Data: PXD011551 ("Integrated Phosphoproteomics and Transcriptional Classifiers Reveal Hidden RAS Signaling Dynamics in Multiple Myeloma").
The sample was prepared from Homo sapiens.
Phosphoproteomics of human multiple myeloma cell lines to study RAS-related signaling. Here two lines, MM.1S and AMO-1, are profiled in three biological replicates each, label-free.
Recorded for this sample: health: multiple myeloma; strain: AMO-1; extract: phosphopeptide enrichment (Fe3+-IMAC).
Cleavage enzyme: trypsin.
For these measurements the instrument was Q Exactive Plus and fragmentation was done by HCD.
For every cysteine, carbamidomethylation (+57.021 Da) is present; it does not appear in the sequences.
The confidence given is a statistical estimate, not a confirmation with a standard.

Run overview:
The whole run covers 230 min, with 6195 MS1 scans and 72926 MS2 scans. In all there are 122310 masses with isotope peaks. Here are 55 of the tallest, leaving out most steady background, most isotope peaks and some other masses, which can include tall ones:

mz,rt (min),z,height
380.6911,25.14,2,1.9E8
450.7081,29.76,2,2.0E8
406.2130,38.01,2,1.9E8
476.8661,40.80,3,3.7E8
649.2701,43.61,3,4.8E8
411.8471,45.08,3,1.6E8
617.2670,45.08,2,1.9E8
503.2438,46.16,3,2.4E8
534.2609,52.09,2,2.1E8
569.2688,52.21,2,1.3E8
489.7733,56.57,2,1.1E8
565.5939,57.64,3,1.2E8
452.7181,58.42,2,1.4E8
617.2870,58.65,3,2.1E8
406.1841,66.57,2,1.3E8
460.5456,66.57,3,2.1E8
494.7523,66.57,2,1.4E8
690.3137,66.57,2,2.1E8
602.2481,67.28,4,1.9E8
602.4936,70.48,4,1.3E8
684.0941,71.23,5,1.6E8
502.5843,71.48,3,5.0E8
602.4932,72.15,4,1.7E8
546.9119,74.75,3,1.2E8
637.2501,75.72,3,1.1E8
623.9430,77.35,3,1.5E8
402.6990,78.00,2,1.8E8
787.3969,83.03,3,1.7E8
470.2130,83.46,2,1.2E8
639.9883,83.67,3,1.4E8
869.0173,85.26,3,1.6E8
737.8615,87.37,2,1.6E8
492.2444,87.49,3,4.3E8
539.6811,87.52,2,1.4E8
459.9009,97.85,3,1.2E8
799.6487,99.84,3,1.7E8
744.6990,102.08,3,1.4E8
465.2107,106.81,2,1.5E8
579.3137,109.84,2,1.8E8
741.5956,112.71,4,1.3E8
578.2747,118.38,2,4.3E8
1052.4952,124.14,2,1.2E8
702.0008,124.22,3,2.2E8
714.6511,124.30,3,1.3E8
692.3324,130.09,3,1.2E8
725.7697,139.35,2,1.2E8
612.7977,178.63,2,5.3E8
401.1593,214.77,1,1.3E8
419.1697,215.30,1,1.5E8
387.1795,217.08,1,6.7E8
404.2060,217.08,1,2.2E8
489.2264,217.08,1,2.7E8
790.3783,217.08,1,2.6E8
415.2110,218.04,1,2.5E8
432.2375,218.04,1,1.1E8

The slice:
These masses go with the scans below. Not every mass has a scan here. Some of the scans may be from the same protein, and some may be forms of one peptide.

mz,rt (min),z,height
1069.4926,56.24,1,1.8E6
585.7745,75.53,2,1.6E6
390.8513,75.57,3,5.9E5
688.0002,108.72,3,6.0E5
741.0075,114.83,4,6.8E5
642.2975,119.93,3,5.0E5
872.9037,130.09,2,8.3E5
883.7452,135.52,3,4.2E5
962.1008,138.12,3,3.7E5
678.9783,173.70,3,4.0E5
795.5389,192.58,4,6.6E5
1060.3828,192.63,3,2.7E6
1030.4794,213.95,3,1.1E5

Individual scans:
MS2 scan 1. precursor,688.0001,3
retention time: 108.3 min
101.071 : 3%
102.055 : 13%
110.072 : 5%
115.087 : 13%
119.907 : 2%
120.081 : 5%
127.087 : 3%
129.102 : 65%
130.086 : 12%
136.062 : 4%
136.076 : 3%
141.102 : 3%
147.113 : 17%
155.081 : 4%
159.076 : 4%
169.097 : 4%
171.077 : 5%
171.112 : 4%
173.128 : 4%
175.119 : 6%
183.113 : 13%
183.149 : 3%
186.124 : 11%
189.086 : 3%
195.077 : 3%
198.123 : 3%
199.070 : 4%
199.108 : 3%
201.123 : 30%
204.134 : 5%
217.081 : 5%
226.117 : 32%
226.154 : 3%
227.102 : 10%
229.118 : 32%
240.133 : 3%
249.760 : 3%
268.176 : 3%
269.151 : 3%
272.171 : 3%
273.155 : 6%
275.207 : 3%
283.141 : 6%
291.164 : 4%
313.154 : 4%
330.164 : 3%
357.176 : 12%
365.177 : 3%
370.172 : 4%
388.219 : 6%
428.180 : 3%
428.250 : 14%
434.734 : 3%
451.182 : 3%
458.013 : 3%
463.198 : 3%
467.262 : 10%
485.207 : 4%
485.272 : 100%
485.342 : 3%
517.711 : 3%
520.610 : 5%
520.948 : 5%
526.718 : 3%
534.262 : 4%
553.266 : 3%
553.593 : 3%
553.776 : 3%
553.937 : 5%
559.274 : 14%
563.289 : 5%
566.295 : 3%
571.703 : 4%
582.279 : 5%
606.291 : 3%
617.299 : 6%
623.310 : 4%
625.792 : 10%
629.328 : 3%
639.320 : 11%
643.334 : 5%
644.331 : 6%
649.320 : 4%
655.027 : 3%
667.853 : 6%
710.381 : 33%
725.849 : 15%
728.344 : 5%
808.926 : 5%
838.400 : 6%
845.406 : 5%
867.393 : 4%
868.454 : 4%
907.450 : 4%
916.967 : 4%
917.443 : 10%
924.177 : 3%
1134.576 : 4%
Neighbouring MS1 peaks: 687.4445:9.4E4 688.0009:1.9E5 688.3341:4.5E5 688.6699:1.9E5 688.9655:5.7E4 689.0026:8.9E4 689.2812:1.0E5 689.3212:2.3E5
Assignment: LDTGPQSLSGKST[Phospho]PQPPSGK
Confidence: likely
Lower-ranked matches: LDTGPQSLSGKS[Phospho]TPQPPSGK - long shot
Same sequence; the site is what is uncertain.
Source protein: General transcription factor IIF subunit 1 (GTF2F1, P35269)
Peaks accounted for, taking the likeliest candidate:
y1: 147.113
y2: 204.134
y3: 291.164
y4: 388.219
y5: 485.272
y7: 710.381
y11 2+: 582.279
y12 2+: 625.792
y14 2+: 725.849
y16 2+: 838.400
y18 2+: 917.443
b2: 229.118
b3: 330.164
y1-H2O: 129.102
y1-NH3: 130.086
y2-H2O: 186.124
y3-H2O: 273.155
y5-H2O: 467.262
y18-H3PO4 2+: 868.454
a2: 201.123
internal-GP-CO: 127.087
internal-GP: 155.081
internal-TG: 159.076
internal-DT-CO: 189.086
internal-PQ-CO: 198.123
internal-DT-H2O: 199.070
internal-DT: 217.081
internal-PQ: 226.117
internal-GPQ: 283.141
internal-GPQS: 370.172
Imm-Q: 101.071

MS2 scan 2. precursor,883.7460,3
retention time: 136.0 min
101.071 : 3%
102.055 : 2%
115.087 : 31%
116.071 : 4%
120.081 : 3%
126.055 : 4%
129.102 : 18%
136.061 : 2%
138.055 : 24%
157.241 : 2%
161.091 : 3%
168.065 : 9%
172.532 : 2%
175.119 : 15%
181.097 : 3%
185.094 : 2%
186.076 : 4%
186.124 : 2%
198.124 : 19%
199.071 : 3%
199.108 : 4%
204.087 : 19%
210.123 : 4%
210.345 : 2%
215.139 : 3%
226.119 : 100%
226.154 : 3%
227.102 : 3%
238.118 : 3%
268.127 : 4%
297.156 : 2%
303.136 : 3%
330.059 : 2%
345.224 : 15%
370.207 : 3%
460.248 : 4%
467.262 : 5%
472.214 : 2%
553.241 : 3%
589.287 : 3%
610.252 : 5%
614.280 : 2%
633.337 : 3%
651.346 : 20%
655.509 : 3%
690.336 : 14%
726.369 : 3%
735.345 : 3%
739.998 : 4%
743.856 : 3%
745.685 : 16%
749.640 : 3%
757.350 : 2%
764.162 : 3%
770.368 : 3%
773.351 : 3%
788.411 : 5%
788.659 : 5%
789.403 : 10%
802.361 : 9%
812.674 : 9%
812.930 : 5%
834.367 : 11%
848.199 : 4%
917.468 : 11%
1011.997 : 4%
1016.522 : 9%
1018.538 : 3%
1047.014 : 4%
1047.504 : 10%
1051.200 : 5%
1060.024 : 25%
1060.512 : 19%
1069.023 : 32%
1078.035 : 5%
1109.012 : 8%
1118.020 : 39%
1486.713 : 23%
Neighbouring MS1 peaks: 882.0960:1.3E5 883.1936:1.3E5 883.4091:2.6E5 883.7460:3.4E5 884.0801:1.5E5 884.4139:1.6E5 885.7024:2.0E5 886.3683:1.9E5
Assignment: STPQPPSGKTT[Phospho]PNSGDVQVTEDAVR with an M+1 precursor
Confidence: likely
Lower-ranked matches: STPQPPS[Phospho]GKTTPNSGDVQVTEDAVR with an M+1 precursor - long shot; STPQPPSGKT[Phospho]TPNSGDVQVTEDAVR with an M+1 precursor - long shot
Same sequence; the site is what is uncertain.
Source protein: General transcription factor IIF subunit 1 (GTF2F1, P35269)
Peaks accounted for, taking the likeliest candidate:
y1: 175.119
y3: 345.224
y4: 460.248
y5: 589.287
y6: 690.336
y7: 789.403
y8: 917.468
y9: 1016.522
y14: 1486.713
y14 2+: 743.856
y15 2+: 834.367
y21 2+: 1118.020
y21-H3PO4 2+: 1069.023
y21-H2O 2+: 1109.012
b3-H2O: 268.127
b8-NH3: 735.345
a2: 161.091
internal-PSGK: 370.207
internal-PPSGK: 467.262
Imm-Q: 101.071
Imm-E: 102.055

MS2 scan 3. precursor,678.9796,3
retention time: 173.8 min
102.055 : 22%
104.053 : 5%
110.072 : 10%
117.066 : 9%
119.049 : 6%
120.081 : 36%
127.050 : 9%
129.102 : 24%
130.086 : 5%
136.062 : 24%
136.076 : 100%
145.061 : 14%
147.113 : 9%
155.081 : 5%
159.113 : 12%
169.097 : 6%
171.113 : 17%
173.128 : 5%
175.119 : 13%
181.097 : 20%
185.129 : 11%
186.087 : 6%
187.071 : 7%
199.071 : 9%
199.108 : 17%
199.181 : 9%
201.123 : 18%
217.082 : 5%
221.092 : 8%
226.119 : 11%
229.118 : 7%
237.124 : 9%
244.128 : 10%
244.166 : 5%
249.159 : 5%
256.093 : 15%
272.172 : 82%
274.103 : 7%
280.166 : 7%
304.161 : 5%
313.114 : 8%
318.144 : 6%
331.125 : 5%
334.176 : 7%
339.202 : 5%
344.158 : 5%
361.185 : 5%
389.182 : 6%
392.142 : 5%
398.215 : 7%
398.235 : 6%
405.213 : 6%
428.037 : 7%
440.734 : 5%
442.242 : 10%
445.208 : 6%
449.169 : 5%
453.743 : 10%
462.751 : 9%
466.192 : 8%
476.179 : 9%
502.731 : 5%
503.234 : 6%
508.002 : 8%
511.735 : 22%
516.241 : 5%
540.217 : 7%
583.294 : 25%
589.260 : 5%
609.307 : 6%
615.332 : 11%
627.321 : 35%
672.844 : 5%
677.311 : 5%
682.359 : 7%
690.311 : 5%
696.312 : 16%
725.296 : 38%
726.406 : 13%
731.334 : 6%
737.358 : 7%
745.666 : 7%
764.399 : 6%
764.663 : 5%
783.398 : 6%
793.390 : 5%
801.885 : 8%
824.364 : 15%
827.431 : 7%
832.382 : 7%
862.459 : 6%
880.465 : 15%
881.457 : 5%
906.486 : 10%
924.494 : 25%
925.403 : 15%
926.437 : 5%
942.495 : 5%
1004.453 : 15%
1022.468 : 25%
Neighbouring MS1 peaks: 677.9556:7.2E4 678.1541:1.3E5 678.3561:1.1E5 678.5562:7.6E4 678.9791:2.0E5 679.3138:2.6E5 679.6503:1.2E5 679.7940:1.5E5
Assignment: GSEGYLAATYPTVGQTS[Phospho]PR
Confidence: very likely
Lower-ranked matches: GSEGYLAATYPTVGQT[Phospho]SPR - long shot
Same sequence; the site is what is uncertain.
Source protein: Neurofibromin (NF1, P21359)
Peaks accounted for, taking the likeliest candidate:
y1: 175.119
y2: 272.172
y4: 540.217
y6: 725.296
y7: 824.364
y8: 925.403
y9: 1022.468
y9 2+: 511.735
b2: 145.061
b3: 274.103
b4: 331.125
y4-H3PO4: 442.242
y6-H3PO4: 627.321
y8-H3PO4: 827.431
y9-H3PO4: 924.494
y9-H2O: 1004.453
y9-H3PO4 2+: 462.751
y9-H2O 2+: 502.731
b2-H2O: 127.050
b3-H2O: 256.093
b4-H2O: 313.114
b5-H2O: 476.179
b6-H2O: 589.260
b8-H2O: 731.334
b9-H2O: 832.382
a2: 117.066
internal-PT-CO: 171.113
internal-TV-CO: 173.128
internal-PT-H2O: 181.097
internal-LA: 185.129
internal-GQ: 186.087
internal-EG: 187.071
internal-SE-H2O: 199.071
internal-PT: 199.108
internal-TV: 201.123
internal-SE: 217.082
internal-GY: 221.092
internal-AAT-H2O: 226.119
internal-AAT: 244.128
internal-GYL: 334.176
internal-GYLA: 405.213
Imm-E: 102.055
Imm-Y: 136.076
y9-H2O 2+ isotope: 503.234

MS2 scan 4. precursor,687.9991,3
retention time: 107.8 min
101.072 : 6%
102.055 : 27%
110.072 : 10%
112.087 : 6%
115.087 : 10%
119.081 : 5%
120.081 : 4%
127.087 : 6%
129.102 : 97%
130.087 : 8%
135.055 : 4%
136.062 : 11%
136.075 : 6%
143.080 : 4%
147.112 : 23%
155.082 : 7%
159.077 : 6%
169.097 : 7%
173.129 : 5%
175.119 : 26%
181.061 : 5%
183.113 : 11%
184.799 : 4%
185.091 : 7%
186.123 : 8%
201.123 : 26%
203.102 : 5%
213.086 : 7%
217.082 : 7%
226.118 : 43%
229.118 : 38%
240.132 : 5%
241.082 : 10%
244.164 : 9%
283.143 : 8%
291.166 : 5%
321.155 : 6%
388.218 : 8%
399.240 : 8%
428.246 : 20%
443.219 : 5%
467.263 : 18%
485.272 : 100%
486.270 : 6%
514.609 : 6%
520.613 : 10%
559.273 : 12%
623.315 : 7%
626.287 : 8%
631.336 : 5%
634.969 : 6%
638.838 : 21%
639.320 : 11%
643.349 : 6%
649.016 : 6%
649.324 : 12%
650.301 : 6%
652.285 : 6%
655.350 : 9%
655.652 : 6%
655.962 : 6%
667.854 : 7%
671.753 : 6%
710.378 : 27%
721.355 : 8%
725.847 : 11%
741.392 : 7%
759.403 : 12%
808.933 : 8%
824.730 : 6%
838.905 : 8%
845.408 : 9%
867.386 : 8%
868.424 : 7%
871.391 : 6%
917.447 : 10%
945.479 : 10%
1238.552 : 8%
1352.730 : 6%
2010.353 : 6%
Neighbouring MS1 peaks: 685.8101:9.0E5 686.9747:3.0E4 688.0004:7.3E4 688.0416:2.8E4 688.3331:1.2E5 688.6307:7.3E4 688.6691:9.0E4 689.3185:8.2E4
Assignment: LDTGPQSLSGKST[Phospho]PQPPSGK
Confidence: toss-up
Lower-ranked matches: LDTGPQSLSGKS[Phospho]TPQPPSGK - long shot; LDTGPQSLS[Phospho]GKSTPQPPSGK - long shot; LDTGPQS[Phospho]LSGKSTPQPPSGK - long shot
Same sequence; the site is what is uncertain.
Source protein: General transcription factor IIF subunit 1 (GTF2F1, P35269)
Peaks accounted for, taking the likeliest candidate:
y1: 147.112
y3: 291.166
y4: 388.218
y5: 485.272
y7: 710.378
y14 2+: 725.847
y18 2+: 917.447
y19 3+: 650.301
b2: 229.118
y1-H2O: 129.102
y1-NH3: 130.087
y2-H2O: 186.123
y5-H2O: 467.263
y14-H3PO4: 1352.730
a2: 201.123
Imm-Q: 101.072

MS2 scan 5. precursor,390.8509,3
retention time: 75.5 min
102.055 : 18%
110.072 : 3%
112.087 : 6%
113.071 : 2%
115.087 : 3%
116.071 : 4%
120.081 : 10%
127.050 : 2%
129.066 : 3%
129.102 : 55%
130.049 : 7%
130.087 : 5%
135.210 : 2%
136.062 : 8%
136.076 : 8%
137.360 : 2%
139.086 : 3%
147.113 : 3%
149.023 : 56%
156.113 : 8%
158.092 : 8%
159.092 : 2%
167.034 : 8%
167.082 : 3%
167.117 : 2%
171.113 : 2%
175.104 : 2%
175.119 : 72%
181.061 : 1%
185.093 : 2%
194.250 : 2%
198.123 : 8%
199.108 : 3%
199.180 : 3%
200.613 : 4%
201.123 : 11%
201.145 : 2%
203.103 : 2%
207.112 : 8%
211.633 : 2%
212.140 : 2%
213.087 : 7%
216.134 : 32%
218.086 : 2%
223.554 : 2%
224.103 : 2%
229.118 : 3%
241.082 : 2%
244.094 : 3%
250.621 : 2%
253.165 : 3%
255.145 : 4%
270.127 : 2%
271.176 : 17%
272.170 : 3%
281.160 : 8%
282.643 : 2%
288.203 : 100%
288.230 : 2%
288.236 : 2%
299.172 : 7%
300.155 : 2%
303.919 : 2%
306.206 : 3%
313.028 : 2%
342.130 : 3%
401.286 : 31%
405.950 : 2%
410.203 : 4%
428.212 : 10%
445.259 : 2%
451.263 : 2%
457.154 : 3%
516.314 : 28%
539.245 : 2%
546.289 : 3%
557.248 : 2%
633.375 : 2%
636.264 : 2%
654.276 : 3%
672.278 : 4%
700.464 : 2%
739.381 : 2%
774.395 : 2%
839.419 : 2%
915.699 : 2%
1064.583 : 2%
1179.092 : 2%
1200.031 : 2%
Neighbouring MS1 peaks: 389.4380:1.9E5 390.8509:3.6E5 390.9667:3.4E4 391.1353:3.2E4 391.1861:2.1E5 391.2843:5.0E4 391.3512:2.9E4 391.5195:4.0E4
Assignment: SKT[Phospho]EEDILR
Confidence: very likely
Lower-ranked matches: S[Phospho]KTEEDILR - long shot
Same sequence; the site is what is uncertain.
Source protein: AP-1 complex-associated regulatory protein (AP1AR, Q63HQ0)
Peaks accounted for, taking the likeliest candidate:
y1: 175.119
y2: 288.203
y3: 401.286
y3 2+: 201.145
y4: 516.314
y6: 774.395
b2: 216.134
y1-NH3: 158.092
y2-NH3: 271.176
b2-H2O: 198.123
b2-NH3: 199.108
b3-H3PO4: 299.172
b4-H3PO4: 428.212
b6-H3PO4: 672.278
internal-DI-CO: 201.123
internal-DI: 229.118
Imm-E: 102.055
Imm-R-NH3: 112.087

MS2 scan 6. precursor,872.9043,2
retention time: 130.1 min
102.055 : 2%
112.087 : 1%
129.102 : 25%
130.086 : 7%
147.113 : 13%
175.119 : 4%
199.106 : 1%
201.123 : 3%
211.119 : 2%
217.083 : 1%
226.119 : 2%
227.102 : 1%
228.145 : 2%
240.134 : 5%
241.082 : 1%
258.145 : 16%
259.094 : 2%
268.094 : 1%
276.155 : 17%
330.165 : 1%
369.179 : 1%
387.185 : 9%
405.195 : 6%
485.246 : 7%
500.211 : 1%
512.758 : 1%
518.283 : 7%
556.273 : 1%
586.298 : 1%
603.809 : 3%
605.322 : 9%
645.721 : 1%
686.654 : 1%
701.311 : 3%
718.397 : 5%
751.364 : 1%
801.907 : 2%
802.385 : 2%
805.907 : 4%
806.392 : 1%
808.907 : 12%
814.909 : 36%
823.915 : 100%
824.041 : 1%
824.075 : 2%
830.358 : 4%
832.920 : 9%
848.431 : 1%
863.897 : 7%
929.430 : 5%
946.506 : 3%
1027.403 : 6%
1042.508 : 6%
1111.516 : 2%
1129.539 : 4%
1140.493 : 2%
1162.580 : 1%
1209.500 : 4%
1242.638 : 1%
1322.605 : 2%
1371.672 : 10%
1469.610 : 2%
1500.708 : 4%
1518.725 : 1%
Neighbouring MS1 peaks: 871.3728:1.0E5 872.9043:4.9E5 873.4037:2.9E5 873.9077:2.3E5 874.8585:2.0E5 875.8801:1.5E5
Assignment: ARTSS[Phospho]TDEVLSLEEK
Confidence: toss-up
Lower-ranked matches: ARTS[Phospho]STDEVLSLEEK - long shot; ART[Phospho]SSTDEVLSLEEK - long shot
Same sequence; the site is what is uncertain.
Source protein: Isoform E47 of Transcription factor E2-alpha (TCF3, P15923-2)
Peaks accounted for, taking the likeliest candidate:
y1: 147.113
y2: 276.155
y3: 405.195
y4: 518.283
y5: 605.322
y6: 718.397
y8: 946.506
y10: 1162.580
b2: 228.145
b9: 1027.403
b10: 1140.493
y1-H2O: 129.102
y1-NH3: 130.086
y2-H2O: 258.145
y3-H2O: 387.185
b2-NH3: 211.119
b5-H3PO4: 485.246
b6-H3PO4: 586.298
b7-H3PO4: 701.311
b8-H3PO4: 830.358
b9-H3PO4: 929.430
b10-H3PO4: 1042.508
b11-H3PO4: 1129.539
b11-H2O: 1209.500
b12-H3PO4: 1242.638
b12-H2O: 1322.605
b13-H3PO4: 1371.672
b14-H3PO4: 1500.708
prec-H3PO4 2+: 823.915
prec-H2O 2+: 863.897
internal-LS: 201.123
internal-TD: 217.083
internal-EE-H2O: 241.082
internal-EE: 259.094
internal-SLE: 330.165
Imm-E: 102.055
Imm-R-NH3: 112.087

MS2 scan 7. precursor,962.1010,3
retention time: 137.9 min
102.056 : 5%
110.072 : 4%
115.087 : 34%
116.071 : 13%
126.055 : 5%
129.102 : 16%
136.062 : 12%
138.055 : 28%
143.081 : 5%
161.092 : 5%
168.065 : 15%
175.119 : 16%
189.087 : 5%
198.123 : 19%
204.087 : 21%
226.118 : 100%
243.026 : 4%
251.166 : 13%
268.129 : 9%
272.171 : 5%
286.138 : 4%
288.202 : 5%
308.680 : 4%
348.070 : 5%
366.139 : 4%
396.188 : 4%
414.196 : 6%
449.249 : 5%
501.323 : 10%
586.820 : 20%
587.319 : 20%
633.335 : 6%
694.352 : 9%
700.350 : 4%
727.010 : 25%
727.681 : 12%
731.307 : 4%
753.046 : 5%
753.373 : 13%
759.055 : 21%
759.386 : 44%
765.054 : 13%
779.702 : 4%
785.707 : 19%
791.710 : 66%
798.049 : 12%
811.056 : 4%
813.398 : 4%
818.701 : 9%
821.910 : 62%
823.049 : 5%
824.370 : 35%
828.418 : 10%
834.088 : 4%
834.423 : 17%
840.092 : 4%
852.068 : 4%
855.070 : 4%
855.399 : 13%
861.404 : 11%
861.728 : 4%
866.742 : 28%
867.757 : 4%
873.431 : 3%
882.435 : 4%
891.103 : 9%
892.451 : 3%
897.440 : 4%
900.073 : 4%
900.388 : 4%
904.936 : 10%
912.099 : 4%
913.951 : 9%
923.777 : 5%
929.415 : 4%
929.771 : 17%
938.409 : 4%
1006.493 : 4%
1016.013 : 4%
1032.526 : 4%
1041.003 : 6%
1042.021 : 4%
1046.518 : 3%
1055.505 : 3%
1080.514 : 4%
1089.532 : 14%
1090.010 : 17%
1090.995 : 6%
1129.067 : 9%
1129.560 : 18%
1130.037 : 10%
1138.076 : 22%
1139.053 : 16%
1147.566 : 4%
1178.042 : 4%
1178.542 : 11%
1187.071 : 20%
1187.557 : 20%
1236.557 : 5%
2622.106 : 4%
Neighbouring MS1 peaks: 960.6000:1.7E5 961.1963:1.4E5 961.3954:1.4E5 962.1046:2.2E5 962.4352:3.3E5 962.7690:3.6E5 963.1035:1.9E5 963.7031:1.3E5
Assignment: STPQPPS[Phospho]GKTT[Phospho]PNSGDVQVTEDAVRR
Confidence: likely
Lower-ranked matches: STPQPPS[Phospho]GKT[Phospho]TPNSGDVQVTEDAVRR - long shot
Same sequence; the site is what is uncertain.
Source protein: General transcription factor IIF subunit 1 (GTF2F1, P35269)
Peaks accounted for, taking the likeliest candidate:
y1: 175.119
y4: 501.323
y4 2+: 251.166
y5 2+: 308.680
y10 2+: 586.820
y15 2+: 821.910
y19 2+: 1055.505
b2: 189.087
b3: 286.138
b4: 414.196
y7-H2O: 828.418
y15-NH3 2+: 813.398
y17-H3PO4 2+: 913.951
y19-H3PO4 2+: 1006.493
y20-H3PO4 2+: 1090.010
y22-H3PO4 2+: 1187.071
b3-H2O: 268.129
b4-H2O: 396.188
a2: 161.092
Imm-E: 102.056
y10 2+ isotope: 587.319

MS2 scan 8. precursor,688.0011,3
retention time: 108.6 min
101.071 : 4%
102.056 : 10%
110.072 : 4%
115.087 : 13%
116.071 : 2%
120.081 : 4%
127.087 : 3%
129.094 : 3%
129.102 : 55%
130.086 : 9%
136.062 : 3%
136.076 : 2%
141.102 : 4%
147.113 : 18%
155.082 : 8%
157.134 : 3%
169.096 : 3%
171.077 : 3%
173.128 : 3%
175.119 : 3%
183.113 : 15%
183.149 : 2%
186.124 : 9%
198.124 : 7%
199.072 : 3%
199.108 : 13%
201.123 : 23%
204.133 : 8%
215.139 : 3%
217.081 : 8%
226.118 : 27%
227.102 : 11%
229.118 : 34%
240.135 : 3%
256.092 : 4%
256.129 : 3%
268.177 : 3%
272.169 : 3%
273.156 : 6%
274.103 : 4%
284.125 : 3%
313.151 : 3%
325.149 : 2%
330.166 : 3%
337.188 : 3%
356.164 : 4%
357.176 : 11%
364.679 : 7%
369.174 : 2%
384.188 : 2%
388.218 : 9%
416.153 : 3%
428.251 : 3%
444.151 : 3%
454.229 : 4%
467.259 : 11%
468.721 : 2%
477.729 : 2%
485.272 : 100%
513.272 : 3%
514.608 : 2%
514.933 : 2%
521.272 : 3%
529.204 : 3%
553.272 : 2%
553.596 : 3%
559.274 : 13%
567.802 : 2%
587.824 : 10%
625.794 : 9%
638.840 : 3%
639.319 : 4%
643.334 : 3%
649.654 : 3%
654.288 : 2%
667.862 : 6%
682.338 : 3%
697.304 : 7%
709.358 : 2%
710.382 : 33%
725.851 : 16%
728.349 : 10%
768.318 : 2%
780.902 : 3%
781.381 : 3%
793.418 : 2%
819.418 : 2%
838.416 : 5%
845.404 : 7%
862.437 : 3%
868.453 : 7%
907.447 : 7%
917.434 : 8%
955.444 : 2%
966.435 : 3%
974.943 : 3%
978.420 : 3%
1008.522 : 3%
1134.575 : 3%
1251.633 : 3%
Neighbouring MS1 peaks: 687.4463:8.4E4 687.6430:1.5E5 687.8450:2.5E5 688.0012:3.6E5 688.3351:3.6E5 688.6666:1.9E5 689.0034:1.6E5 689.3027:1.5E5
Assignment: LDTGPQSLSGKST[Phospho]PQPPSGK
Confidence: likely
Lower-ranked matches: LDTGPQSLSGKS[Phospho]TPQPPSGK - long shot
Same sequence; the site is what is uncertain.
Source protein: General transcription factor IIF subunit 1 (GTF2F1, P35269)
Peaks accounted for, taking the likeliest candidate:
y1: 147.113
y2: 204.133
y4: 388.218
y5: 485.272
y7: 710.382
y9: 978.420
y12 2+: 625.794
y13 2+: 682.338
y14 2+: 725.851
y16 2+: 838.416
y18 2+: 917.434
y19 2+: 974.943
b2: 229.118
b3: 330.166
y1-H2O: 129.102
y1-NH3: 130.086
y2-H2O: 186.124
y3-H2O: 273.156
y5-H2O: 467.259
y8-H3PO4: 793.418
y18-H3PO4 2+: 868.453
y19-NH3 2+: 966.435
b4-H2O: 369.174
a2: 201.123
internal-GP-CO: 127.087
internal-GP: 155.082
internal-PQ-CO: 198.124
internal-DT-H2O: 199.072
internal-DT: 217.081
internal-PQ: 226.118
internal-DTG-H2O: 256.092
internal-TGP: 256.129
internal-DTG: 274.103
internal-PQS: 313.151
internal-TGPQ: 384.188
Imm-Q: 101.071

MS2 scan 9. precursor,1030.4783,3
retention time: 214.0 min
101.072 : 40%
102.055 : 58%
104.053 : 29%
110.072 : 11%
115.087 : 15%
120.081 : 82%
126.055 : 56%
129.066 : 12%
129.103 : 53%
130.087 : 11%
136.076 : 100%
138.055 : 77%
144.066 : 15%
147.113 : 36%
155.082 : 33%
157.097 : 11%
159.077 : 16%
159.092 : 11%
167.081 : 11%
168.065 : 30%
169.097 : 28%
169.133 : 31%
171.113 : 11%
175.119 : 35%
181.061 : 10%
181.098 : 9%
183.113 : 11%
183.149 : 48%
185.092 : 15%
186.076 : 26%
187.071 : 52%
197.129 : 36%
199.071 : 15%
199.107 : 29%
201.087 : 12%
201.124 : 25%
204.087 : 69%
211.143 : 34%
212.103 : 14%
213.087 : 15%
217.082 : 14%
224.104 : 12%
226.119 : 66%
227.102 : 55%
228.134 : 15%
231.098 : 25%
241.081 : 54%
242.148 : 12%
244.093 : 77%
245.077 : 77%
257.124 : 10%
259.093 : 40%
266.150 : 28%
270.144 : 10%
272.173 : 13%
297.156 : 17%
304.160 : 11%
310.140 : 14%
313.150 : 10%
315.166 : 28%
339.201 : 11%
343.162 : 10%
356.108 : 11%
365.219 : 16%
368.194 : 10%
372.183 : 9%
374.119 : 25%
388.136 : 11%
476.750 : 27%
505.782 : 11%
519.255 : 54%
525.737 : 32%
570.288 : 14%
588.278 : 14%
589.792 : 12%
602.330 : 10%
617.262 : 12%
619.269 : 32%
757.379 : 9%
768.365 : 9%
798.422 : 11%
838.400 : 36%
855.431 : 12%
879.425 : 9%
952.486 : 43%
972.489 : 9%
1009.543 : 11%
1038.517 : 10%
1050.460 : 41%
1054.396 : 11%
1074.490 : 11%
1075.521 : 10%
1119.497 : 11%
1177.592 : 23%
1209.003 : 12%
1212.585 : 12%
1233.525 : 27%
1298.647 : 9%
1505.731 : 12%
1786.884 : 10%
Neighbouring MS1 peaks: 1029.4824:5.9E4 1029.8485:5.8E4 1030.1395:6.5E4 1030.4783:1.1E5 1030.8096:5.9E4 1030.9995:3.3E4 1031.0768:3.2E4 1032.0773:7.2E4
Assignment: DAGVGGLTQAGFLSGELALNS[Phospho]PGPLS[Phospho]PSGMK with an M+1 precursor
Confidence: very likely
Source protein: Isoform E47 of Transcription factor E2-alpha (TCF3, P15923-2) (or a close relative)
Peaks accounted for:
y1: 147.113
y5: 519.255
y10: 1050.460
y10 2+: 525.737
b2: 187.071
b3: 244.093
b4: 343.162
b7: 570.288
y1-H2O: 129.103
y1-NH3: 130.087
y6-H3PO4: 588.278
y8-H3PO4: 798.422
y9-H3PO4: 855.431
y10-H3PO4: 952.486
y10-H3PO4 2+: 476.750
y11-H3PO4: 1119.497
y12-H3PO4: 1233.525
a2: 159.077
a4: 315.166
internal-AGV: 228.134
internal-QAG: 257.124
internal-PGPL: 365.219
Imm-Q: 101.072
Imm-E: 102.055
Imm-M: 104.053
Imm-F: 120.081

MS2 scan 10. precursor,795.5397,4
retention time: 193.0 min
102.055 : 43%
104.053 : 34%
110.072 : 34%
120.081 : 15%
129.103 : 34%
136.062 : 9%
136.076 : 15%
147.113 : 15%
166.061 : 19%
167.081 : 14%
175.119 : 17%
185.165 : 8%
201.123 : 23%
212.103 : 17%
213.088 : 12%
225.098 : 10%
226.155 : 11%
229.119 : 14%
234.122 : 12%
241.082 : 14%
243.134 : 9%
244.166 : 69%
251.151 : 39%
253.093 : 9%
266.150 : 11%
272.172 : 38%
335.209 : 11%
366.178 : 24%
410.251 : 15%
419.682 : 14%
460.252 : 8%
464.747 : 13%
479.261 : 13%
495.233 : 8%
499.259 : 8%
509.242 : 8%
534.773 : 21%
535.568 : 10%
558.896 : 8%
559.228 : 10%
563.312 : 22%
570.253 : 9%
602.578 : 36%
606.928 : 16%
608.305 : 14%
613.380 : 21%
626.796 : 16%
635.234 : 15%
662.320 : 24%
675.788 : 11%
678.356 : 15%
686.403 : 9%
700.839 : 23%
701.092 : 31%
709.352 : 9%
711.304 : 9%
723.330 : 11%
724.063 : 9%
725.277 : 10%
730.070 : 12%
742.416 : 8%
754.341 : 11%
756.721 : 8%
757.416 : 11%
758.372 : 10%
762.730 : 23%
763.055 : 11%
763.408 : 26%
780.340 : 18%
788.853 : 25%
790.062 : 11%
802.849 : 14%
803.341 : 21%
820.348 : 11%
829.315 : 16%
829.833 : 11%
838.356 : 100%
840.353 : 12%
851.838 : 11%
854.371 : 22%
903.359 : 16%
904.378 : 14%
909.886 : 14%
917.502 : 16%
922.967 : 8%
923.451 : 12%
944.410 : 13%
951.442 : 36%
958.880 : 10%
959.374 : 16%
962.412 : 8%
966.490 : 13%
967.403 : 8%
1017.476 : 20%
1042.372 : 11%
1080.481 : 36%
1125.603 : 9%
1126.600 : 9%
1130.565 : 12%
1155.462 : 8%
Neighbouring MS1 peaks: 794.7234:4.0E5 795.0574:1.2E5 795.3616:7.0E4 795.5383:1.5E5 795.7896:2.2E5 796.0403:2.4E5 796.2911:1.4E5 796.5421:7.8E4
Assignment: IHDLEDDLEMS[Phospho]S[Phospho]DAS[Phospho]DAS[Phospho]GEEGGRVPK
Confidence: very likely
Source protein: General transcription factor IIF subunit 1 (GTF2F1, P35269)
Peaks accounted for:
y1: 147.113
y2: 244.166
y6: 613.380
y7: 742.416
y9 2+: 464.747
b2: 251.151
b3: 366.178
b4: 479.261
b5: 608.305
b6: 723.330
b7: 838.356
b7 2+: 419.682
b8: 951.442
b9: 1080.481
y1-H2O: 129.103
y2-H2O: 226.155
y10-H3PO4 2+: 499.259
y11-H3PO4 2+: 534.773
y13-H3PO4 2+: 675.788
y14-H3PO4 2+: 711.304
b7-H2O: 820.348
a8: 923.451
internal-GRVP: 410.251
Imm-E: 102.055
Imm-M: 104.053
Imm-H: 110.072

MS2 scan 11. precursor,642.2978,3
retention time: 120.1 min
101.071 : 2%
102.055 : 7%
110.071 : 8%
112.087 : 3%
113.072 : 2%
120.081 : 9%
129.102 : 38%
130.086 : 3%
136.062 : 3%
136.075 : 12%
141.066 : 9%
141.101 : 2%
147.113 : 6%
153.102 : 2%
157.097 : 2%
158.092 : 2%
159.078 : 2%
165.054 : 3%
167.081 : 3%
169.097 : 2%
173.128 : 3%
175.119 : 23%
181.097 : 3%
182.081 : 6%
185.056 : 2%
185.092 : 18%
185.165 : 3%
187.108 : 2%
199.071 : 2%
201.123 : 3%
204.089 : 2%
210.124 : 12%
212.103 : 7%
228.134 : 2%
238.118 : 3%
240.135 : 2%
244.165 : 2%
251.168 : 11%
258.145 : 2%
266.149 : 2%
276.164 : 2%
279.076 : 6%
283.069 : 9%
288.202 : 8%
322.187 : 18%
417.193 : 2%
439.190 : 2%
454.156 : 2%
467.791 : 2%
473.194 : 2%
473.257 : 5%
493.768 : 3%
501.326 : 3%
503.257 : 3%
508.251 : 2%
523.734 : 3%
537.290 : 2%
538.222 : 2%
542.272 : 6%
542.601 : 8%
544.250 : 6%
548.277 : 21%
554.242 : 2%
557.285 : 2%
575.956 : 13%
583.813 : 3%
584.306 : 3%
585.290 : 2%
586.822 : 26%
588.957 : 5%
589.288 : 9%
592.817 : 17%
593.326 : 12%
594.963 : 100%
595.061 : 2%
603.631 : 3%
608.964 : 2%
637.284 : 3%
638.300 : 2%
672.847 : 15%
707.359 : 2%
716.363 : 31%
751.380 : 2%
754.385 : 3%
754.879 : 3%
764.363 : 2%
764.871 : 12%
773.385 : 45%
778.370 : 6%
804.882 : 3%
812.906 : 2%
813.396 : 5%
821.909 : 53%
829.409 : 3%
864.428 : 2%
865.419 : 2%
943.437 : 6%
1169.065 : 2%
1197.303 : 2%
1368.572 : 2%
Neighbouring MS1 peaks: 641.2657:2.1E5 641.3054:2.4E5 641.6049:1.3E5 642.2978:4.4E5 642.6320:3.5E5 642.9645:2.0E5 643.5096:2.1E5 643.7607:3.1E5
Assignment: TT[Phospho]PNSGDVQVTEDAVRR
Confidence: very likely
Lower-ranked matches: T[Phospho]TPNSGDVQVTEDAVRR - long shot
Same sequence; the site is what is uncertain.
Source protein: General transcription factor IIF subunit 1 (GTF2F1, P35269)
Peaks accounted for, taking the likeliest candidate:
y1: 175.119
y4: 501.326
y4 2+: 251.168
y8 2+: 473.257
y9 2+: 537.290
y10 2+: 586.822
y12 2+: 672.847
y13 2+: 716.363
y14 2+: 773.385
y15 2+: 821.909
y15 3+: 548.277
b2: 283.069
y1-NH3: 158.092
y7-NH3: 829.409
y13-H2O 2+: 707.359
y14-NH3 2+: 764.871
y15-H2O 2+: 812.906
y15-NH3 2+: 813.396
b2-H3PO4: 185.092
Imm-Q: 101.071
Imm-E: 102.055
Imm-R-NH3: 112.087

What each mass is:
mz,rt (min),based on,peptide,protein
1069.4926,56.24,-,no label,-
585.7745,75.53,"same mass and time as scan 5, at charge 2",SKT[Phospho]EEDILR (site uncertain),AP1AR
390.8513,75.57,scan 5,SKT[Phospho]EEDILR (site uncertain),AP1AR
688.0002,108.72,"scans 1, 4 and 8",LDTGPQSLSGKST[Phospho]PQPPSGK (site uncertain),GTF2F1
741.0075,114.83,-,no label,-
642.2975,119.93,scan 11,TT[Phospho]PNSGDVQVTEDAVRR (site uncertain),GTF2F1
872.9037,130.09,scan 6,ARTSS[Phospho]TDEVLSLEEK (site uncertain),TCF3
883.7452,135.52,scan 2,STPQPPSGKTT[Phospho]PNSGDVQVTEDAVR with an M+1 precursor (site uncertain),GTF2F1
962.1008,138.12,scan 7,STPQPPS[Phospho]GKTT[Phospho]PNSGDVQVTEDAVRR (site uncertain),GTF2F1
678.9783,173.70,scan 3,GSEGYLAATYPTVGQTS[Phospho]PR (site uncertain),NF1
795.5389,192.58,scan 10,IHDLEDDLEMS[Phospho]S[Phospho]DAS[Phospho]DAS[Phospho]GEEGGRVPK,GTF2F1
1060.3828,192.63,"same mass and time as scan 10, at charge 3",IHDLEDDLEMS[Phospho]S[Phospho]DAS[Phospho]DAS[Phospho]GEEGGRVPK,GTF2F1
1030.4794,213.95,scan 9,DAGVGGLTQAGFLSGELALNS[Phospho]PGPLS[Phospho]PSGMK with an M+1 precursor,TCF3 (or a close relative)

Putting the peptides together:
- Scans 1, 2, 4, 7, 8, 10 and 11: 5 peptides of General transcription factor IIF subunit 1 (GTF2F1, P35269). These scans cover residues 207-233 and 425-461 of its 517 residues.
- Scans 6 and 9: 2 peptides of Isoform E47 of Transcription factor E2-alpha (TCF3, P15923-2). These scans cover residues 114-144 and 526-540 of its 651 residues. 1 of the peptides could also come from a close relative.